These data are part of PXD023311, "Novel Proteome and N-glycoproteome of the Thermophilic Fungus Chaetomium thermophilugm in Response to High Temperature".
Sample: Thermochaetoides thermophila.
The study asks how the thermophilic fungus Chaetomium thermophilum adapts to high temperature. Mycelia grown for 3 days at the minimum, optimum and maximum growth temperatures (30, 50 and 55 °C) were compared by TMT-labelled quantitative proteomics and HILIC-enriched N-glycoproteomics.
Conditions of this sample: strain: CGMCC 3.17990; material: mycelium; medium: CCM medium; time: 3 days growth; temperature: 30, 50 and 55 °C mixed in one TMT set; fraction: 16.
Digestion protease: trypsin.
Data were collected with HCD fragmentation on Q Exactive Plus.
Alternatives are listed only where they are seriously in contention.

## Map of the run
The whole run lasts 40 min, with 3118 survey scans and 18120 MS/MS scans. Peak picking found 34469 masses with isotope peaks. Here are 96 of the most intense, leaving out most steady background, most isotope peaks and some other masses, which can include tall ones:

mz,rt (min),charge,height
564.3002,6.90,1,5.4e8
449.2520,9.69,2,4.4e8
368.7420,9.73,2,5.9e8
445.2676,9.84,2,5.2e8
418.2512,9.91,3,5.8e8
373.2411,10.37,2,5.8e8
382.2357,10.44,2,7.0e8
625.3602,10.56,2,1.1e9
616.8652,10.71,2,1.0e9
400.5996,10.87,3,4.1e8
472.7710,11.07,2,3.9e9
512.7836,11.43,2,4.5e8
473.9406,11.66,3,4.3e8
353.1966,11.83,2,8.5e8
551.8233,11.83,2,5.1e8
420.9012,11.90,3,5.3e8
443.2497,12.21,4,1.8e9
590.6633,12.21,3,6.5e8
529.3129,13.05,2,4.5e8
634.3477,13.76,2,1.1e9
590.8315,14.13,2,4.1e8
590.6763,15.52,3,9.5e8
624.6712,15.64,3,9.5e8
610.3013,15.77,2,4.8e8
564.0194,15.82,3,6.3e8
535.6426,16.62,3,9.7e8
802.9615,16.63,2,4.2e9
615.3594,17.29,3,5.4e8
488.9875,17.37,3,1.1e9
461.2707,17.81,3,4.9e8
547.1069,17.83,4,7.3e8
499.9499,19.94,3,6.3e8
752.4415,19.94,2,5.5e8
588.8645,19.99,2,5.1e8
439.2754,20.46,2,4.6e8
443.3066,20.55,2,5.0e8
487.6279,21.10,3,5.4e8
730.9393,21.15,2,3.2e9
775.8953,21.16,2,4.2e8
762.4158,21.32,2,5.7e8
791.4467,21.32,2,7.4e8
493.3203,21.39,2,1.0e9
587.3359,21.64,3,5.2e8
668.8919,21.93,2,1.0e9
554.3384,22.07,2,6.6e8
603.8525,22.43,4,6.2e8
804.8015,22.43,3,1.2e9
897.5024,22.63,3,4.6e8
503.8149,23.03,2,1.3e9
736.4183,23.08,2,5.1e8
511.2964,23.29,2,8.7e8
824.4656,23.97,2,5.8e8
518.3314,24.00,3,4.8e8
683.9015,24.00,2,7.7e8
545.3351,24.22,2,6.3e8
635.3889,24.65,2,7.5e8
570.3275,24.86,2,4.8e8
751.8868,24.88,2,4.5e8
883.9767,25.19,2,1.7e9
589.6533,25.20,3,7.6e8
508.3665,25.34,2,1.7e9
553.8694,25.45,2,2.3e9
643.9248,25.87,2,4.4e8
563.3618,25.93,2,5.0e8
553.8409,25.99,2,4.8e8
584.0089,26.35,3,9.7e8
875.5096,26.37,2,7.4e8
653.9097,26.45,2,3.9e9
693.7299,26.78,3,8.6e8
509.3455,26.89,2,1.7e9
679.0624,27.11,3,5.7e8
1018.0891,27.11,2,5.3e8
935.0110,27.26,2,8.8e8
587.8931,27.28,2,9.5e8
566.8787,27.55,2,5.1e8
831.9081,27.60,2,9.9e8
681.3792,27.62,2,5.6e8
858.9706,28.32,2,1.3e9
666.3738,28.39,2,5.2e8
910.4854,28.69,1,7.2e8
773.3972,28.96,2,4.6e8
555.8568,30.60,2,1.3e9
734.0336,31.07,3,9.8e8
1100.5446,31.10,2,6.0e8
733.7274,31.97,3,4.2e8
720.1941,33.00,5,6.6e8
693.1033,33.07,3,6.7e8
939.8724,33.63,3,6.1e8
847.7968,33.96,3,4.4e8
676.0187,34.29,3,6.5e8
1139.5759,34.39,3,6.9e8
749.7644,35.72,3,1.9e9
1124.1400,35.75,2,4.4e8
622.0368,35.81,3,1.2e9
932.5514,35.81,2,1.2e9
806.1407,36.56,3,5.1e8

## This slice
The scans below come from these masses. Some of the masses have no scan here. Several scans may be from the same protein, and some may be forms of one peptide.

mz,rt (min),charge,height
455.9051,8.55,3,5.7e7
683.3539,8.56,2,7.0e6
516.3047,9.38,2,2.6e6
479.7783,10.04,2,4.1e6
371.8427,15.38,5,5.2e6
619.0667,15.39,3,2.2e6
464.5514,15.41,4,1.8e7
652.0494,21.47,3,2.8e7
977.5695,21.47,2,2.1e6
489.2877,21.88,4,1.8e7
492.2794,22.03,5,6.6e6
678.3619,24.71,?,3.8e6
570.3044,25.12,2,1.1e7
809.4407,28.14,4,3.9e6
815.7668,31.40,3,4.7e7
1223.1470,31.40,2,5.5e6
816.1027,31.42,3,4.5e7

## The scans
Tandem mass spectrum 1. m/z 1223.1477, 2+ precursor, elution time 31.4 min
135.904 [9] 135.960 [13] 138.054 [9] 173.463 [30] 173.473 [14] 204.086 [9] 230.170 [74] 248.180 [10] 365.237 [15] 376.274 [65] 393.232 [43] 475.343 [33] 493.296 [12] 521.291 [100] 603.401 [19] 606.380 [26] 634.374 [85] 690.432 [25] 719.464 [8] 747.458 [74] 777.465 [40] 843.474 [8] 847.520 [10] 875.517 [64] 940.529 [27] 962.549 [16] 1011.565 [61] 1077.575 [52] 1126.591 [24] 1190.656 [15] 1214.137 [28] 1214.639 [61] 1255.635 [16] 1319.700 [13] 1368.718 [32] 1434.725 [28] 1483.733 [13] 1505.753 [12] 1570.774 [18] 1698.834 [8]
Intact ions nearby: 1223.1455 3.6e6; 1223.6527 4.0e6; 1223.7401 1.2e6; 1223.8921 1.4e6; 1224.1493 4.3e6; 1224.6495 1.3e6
Peak assignments: 376.274 y1, 475.343 y2, 603.401 y3, 690.432 y4, 777.465 y5, 940.529 y6, 1011.565 y7, 1126.591 y8, 1255.635 y9, 1368.718 y10, 1483.733 y11, 1570.774 y12, 1698.834 y13, 393.232 b1, 521.291 b2, 634.374 b3, 747.458 b4, 875.517 b5, 962.549 b6, 1077.575 b7, 1190.656 b8, 1319.700 b9, 1434.725 b10, 1505.753 b11, 365.237 a1, 493.296 a2, 606.380 a3, 719.464 a4, 847.520 a5, 1214.137 p-H2O²⁺, 1214.639 p-NH3²⁺, 230.170 tag ion
What it could be:
1. [+229.1629]-YQILQSDLEDAYSSQVK[+229.1629], near certain, 99%

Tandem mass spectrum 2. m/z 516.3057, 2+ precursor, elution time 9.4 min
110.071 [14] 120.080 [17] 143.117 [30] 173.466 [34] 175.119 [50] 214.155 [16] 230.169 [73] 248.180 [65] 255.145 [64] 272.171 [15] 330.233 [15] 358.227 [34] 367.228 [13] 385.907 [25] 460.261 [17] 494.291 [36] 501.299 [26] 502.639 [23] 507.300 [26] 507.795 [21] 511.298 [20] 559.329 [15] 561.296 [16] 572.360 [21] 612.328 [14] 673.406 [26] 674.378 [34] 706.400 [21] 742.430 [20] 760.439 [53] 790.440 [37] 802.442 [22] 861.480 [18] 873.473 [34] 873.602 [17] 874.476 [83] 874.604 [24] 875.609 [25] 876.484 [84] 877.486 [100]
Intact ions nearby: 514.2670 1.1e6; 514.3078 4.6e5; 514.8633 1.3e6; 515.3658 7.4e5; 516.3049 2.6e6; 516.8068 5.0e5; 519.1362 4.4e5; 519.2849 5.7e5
Peak assignments: 175.119 y1, 272.171 y2, 561.296 y5, 674.378 y6, 358.227 b1, 572.360 b3, 673.406 b4, 760.439 b5, 255.145 y2-NH3, 742.430 b5-H2O, 330.233 a1, 507.300 p-H2O²⁺, 507.795 p-NH3²⁺, 230.169 tag ion
What it could be:
1. [+229.1629]-QLTTSPR, near certain, 99%

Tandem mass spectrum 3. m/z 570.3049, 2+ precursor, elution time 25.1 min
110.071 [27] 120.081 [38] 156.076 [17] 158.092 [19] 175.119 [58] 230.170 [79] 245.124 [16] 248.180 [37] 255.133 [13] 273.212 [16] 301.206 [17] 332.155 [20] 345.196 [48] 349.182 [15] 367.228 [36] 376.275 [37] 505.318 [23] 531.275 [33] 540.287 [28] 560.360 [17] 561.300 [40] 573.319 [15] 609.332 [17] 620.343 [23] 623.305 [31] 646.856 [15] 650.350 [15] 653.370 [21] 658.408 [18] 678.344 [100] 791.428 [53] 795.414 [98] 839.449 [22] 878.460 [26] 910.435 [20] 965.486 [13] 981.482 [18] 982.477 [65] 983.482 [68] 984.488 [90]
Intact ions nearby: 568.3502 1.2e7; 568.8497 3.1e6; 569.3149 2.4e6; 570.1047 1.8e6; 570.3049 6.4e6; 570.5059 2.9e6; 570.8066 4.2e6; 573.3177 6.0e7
Peak assignments: 175.119 y1, 349.182 y3, 609.332 y5, 795.414 y6, 345.196 b1, 531.275 b2, 678.344 b3, 791.428 b4, 878.460 b5, 965.486 b6, 158.092 y1-NH3, 245.124 y2-NH3, 332.155 y3-NH3, 650.350 a3, 561.300 p-H2O²⁺, 120.081 immonium F, 230.170 tag ion
What it could be:
1. [+229.1629]-DWFISSR, near certain, 99%

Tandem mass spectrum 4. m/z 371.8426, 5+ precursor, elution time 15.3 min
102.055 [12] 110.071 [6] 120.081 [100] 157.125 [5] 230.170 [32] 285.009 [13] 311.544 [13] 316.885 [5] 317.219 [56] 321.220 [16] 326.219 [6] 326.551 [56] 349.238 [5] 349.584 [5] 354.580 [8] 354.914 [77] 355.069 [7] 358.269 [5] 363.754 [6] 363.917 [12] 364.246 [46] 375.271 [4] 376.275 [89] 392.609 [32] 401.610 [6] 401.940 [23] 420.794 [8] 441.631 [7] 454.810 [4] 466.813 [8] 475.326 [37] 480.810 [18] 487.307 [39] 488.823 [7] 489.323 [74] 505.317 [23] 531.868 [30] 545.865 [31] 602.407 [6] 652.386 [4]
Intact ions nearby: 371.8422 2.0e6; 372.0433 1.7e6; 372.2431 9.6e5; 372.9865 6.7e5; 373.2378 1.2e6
Peak assignments: 376.275 y1, 505.317 y2, 652.386 y3, 420.794 b3²⁺, 489.323 b4²⁺, 326.551 b4³⁺, 545.865 b5²⁺, 364.246 b5³⁺, 602.407 b6²⁺, 401.940 b6³⁺, 487.307 y2-H2O, 363.754 b2-NH3²⁺, 480.810 b4-NH3²⁺, 102.055 immonium E, 110.071 immonium H, 120.081 immonium F, 230.170 tag ion
What it could be:
1. [+229.1629]-RK[+229.1629]PHLIFEK[+229.1629], near certain, 99%

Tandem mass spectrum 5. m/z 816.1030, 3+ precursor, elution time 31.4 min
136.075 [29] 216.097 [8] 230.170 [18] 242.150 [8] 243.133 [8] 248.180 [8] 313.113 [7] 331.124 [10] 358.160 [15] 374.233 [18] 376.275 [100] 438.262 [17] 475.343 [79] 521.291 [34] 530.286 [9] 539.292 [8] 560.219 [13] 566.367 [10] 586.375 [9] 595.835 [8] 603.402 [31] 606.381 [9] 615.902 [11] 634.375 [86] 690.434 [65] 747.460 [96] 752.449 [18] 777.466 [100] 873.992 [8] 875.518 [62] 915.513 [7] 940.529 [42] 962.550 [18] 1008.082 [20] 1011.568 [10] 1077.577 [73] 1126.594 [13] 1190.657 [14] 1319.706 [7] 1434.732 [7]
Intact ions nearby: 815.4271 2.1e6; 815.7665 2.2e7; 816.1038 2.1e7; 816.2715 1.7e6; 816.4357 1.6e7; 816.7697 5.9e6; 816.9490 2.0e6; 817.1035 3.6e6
Peak assignments: 376.275 y1, 475.343 y2, 603.402 y3, 690.434 y4, 777.466 y5, 940.529 y6, 1011.568 y7, 1126.594 y8, 521.291 b2, 634.375 b3, 747.460 b4, 875.518 b5, 962.550 b6, 1077.577 b7, 1190.657 b8, 1319.706 b9, 1434.732 b10, 586.375 y3-NH3, 606.381 a3, 216.097 internal QS, 242.150 internal QI, 243.133 internal LE, 313.113 internal QSD-H2O, 331.124 internal QSD, 358.160 internal DLE, 136.075 immonium Y, 230.170 tag ion
What it could be:
1. [+229.1629]-YQILQSDLEDAYSSQVK[+229.1629] at M+1, near certain, 99%

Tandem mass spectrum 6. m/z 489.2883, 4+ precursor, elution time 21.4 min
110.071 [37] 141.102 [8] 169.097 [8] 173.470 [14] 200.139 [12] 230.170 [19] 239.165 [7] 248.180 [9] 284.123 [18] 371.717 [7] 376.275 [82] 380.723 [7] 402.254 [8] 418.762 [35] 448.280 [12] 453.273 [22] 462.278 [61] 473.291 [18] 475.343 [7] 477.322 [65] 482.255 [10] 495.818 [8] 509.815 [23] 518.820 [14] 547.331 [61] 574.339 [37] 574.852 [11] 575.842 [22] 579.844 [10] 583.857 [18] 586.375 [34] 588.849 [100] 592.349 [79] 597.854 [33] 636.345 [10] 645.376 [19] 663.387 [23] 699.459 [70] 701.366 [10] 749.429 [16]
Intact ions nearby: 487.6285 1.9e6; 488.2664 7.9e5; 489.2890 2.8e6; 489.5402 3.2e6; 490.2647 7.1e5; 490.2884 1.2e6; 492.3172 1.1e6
Peak assignments: 376.275 y1, 477.322 y2, 239.165 y2²⁺, 592.349 y3, 663.387 y4, 380.723 y5²⁺, 402.254 b2, 473.291 b3, 586.375 b4, 699.459 b5, 418.762 b6²⁺, 462.278 b7²⁺, 518.820 b8²⁺, 547.331 b9²⁺, 597.854 b10²⁺, 574.339 y3-H2O, 645.376 y4-H2O, 371.717 y5-H2O²⁺, 453.273 b7-H2O²⁺, 509.815 b8-H2O²⁺, 588.849 b10-H2O²⁺, 141.102 internal PA-CO, 169.097 internal PA, 284.123 internal PAD, 110.071 immonium H, 230.170 tag ion
What it could be:
1. [+229.1629]-TAAILHSLGTPADTK[+229.1629], near certain, 99%

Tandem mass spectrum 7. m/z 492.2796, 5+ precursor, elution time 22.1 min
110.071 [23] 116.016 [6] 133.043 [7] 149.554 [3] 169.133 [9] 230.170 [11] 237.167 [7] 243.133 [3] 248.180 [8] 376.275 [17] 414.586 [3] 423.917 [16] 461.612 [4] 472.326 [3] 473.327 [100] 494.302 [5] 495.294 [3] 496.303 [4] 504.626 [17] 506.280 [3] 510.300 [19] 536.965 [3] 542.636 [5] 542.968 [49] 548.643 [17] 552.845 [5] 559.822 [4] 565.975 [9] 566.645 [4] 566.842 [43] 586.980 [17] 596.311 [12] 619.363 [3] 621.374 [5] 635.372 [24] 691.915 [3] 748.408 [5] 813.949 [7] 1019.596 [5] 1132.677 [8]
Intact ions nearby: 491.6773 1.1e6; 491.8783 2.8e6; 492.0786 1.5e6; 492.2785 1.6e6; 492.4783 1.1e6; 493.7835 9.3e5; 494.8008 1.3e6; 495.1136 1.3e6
Peak assignments: -
What it could be: unidentified

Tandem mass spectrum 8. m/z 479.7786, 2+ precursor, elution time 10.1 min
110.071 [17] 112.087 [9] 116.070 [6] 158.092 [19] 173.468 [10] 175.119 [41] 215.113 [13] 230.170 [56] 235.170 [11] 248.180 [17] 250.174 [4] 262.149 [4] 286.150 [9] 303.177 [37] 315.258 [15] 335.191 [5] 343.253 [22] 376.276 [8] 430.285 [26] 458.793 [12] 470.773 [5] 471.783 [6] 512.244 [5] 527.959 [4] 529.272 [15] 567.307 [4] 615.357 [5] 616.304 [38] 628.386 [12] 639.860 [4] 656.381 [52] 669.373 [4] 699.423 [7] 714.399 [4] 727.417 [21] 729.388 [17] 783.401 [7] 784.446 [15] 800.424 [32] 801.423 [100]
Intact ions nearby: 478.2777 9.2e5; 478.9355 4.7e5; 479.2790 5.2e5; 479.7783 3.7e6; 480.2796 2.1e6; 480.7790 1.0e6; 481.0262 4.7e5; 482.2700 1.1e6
Peak assignments: 175.119 y1, 303.177 y3, 529.272 y5, 616.304 y6, 343.253 b1, 430.285 b2, 656.381 b4, 727.417 b5, 784.446 b6, 158.092 y1-NH3, 215.113 y2-NH3, 286.150 y3-NH3, 512.244 y5-NH3, 315.258 a1, 628.386 a4, 699.423 a5, 470.773 p-H2O²⁺, 112.087 immonium R-NH3, 230.170 tag ion
What it could be:
1. [+229.1629]-ISPEAGR, near certain, 98%

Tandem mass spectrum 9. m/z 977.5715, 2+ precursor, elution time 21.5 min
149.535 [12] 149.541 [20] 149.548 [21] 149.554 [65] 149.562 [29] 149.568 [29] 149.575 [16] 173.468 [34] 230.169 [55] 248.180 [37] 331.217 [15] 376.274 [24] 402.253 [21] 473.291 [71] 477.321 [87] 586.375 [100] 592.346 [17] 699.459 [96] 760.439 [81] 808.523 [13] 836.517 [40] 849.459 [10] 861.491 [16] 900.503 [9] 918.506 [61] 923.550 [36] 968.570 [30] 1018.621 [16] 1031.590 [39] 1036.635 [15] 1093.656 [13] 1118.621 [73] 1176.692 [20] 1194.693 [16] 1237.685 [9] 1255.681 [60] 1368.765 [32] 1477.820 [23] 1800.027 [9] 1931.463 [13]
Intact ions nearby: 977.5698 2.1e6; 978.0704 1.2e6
The same neutral mass as scan 6, in a different charge state and at about the same time. Shared peaks include that scan's b2, b3, b4, b5, y1, y2 and y3.
Peak assignments: 376.274 y1, 477.321 y2, 592.346 y3, 760.439 y5, 861.491 y6, 918.506 y7, 1031.590 y8, 1118.621 y9, 1255.681 y10, 1368.765 y11, 331.217 b1, 402.253 b2, 473.291 b3, 586.375 b4, 699.459 b5, 836.517 b6, 923.550 b7, 1036.635 b8, 1093.656 b9, 1194.693 b10, 1477.820 b13, 900.503 y7-H2O, 1018.621 b8-H2O, 1176.692 b10-H2O, 808.523 a6, 968.570 p-H2O²⁺, 230.169 tag ion
What it could be:
1. [+229.1629]-TAAILHSLGTPADTK[+229.1629], near certain, 99%

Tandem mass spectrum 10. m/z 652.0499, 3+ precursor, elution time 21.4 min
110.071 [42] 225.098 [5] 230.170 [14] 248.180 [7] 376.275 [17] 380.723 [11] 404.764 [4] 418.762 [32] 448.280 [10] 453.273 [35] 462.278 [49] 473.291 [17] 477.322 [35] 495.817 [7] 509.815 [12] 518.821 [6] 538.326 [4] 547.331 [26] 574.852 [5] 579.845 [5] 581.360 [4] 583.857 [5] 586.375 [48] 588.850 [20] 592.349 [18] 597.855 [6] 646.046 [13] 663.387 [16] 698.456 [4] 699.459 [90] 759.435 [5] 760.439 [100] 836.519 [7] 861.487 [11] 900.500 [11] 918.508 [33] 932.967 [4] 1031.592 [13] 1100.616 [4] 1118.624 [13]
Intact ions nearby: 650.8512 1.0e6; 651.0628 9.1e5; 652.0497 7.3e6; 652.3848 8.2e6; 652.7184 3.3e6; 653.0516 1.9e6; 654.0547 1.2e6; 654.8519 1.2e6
The same neutral mass as scan 9, at another charge and at about the same time. The peaks in common include scan 9's y1, y2, y3, y5, y6, y7, y8 and y9.
Peak assignments: 376.275 y1, 477.322 y2, 592.349 y3, 663.387 y4, 760.439 y5, 380.723 y5²⁺, 861.487 y6, 918.508 y7, 1031.592 y8, 1118.624 y9, 473.291 b3, 586.375 b4, 699.459 b5, 836.519 b6, 418.762 b6²⁺, 462.278 b7²⁺, 518.821 b8²⁺, 547.331 b9²⁺, 597.855 b10²⁺, 900.500 y7-H2O, 1100.616 y9-H2O, 453.273 b7-H2O²⁺, 509.815 b8-H2O²⁺, 538.326 b9-H2O²⁺, 588.850 b10-H2O²⁺, 646.046 p-H2O³⁺, 225.098 internal HS, 110.071 immonium H, 230.170 tag ion
What it could be:
1. [+229.1629]-TAAILHSLGTPADTK[+229.1629], near certain, 99%

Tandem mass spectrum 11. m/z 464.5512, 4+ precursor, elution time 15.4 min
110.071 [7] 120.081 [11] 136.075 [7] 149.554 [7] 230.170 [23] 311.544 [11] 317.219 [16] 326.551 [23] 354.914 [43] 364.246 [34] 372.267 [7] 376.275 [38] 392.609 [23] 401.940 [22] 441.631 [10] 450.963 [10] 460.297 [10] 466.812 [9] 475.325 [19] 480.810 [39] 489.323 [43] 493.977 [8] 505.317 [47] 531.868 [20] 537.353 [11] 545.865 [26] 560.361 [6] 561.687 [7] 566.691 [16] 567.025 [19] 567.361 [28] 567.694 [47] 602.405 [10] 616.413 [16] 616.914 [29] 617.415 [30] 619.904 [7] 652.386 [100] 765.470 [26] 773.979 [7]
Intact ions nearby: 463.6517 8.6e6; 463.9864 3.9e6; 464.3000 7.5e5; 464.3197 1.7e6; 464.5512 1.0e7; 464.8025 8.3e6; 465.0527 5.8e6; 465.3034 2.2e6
The same neutral mass as scan 4, in a different charge state and at about the same time. Shared peaks include scan 4's b4³⁺, b5²⁺, b5³⁺, b6²⁺, b6³⁺, y1, y2 and y3.
Peak assignments: 376.275 y1, 505.317 y2, 652.386 y3, 765.470 y4, 372.267 b2²⁺, 489.323 b4²⁺, 326.551 b4³⁺, 545.865 b5²⁺, 364.246 b5³⁺, 602.405 b6²⁺, 401.940 b6³⁺, 450.963 b7³⁺, 493.977 b8³⁺, 480.810 b4-NH3²⁺, 537.353 b5-NH3²⁺, 460.297 p-NH3⁴⁺, 110.071 immonium H, 120.081 immonium F, 230.170 tag ion
What it could be:
1. [+229.1629]-RK[+229.1629]PHLIFEK[+229.1629], near certain, 99%

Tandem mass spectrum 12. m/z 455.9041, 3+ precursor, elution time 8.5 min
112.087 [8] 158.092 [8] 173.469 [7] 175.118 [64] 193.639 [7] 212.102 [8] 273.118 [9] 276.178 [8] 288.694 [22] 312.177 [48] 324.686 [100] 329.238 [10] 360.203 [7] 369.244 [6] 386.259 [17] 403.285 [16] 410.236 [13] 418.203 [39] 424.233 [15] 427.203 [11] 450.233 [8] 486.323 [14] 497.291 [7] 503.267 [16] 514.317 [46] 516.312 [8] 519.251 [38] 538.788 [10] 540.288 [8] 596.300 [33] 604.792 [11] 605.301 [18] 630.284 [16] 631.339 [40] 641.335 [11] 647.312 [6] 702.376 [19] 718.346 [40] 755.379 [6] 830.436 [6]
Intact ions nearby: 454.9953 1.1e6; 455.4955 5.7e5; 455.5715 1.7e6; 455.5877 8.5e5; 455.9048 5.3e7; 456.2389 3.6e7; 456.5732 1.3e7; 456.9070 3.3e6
Peak assignments: 175.118 y1, 418.203 y4, 519.251 y5, 647.312 y6, 718.346 y7, 193.639 b1²⁺, 324.686 b3²⁺, 360.203 b4²⁺, 424.233 b5²⁺, 503.267 b7²⁺, 538.788 b8²⁺, 596.300 b9²⁺, 158.092 y1-NH3, 273.118 y2-NH3, 630.284 y6-NH3, 516.312 b2-NH3, 631.339 b3-NH3, 702.376 b4-NH3, 830.436 b5-NH3, 450.233 p-NH3³⁺, 112.087 immonium R-NH3
What it could be:
1. [+229.1629]-RFDAQTGADR, very likely, 90%
Probably co-isolated: [+229.1629]-VGQPNTIDHR (3+, m/z 455.92): 312.177 y2, 386.259 b2, 427.203 y3, 514.317 b3, 540.288 y4, 641.335 y5, 755.379 y6

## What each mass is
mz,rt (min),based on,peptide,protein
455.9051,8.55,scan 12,[+229.1629]-RFDAQTGADR,26S proteasome regulatory subunit 6B homolog (G0S283)
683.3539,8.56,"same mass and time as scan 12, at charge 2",[+229.1629]-RFDAQTGADR,26S proteasome regulatory subunit 6B homolog (G0S283)
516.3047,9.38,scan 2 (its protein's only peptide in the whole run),[+229.1629]-QLTTSPR,Hypercellular protein hypA-like protein (G0S7H7) (rests on one peptide)
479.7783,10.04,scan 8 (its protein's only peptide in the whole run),[+229.1629]-ISPEAGR,Caffeine-induced death protein Cid2 (G0S4M5) (rests on one peptide)
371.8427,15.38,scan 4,[+229.1629]-RK[+229.1629]PHLIFEK[+229.1629],DUF1237 domain-containing protein (G0S635)
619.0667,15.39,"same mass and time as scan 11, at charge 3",[+229.1629]-RK[+229.1629]PHLIFEK[+229.1629],DUF1237 domain-containing protein (G0S635)
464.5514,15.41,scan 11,[+229.1629]-RK[+229.1629]PHLIFEK[+229.1629],DUF1237 domain-containing protein (G0S635)
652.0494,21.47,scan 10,[+229.1629]-TAAILHSLGTPADTK[+229.1629],DUF1237 domain-containing protein (G0S635)
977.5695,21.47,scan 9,[+229.1629]-TAAILHSLGTPADTK[+229.1629],DUF1237 domain-containing protein (G0S635)
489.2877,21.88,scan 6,[+229.1629]-TAAILHSLGTPADTK[+229.1629],DUF1237 domain-containing protein (G0S635)
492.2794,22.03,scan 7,not assigned,-
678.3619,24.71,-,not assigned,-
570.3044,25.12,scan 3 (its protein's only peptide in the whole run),[+229.1629]-DWFISSR,Enzyme regulator-like protein (G0S0H1) (rests on one peptide)
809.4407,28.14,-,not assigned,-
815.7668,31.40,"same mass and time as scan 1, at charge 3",[+229.1629]-YQILQSDLEDAYSSQVK[+229.1629],26S proteasome regulatory subunit 6B homolog (G0S283)
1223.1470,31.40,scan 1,[+229.1629]-YQILQSDLEDAYSSQVK[+229.1629],26S proteasome regulatory subunit 6B homolog (G0S283)
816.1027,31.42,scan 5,[+229.1629]-YQILQSDLEDAYSSQVK[+229.1629] at M+1,26S proteasome regulatory subunit 6B homolog (G0S283)

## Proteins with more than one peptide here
- Scans 1, 5 and 12: 2 peptides of 26S proteasome regulatory subunit 6B homolog (CTHT_0016320, G0S283, Chaetomium thermophilum). These scans cover residues 273-282 and 392-408 of its 420 residues.
- Scans 4, 6, 9, 10 and 11: 2 peptides of DUF1237 domain-containing protein (CTHT_0034030, G0S635, Chaetomium thermophilum). These scans cover residues 356-370 and 541-549 of its 555 residues.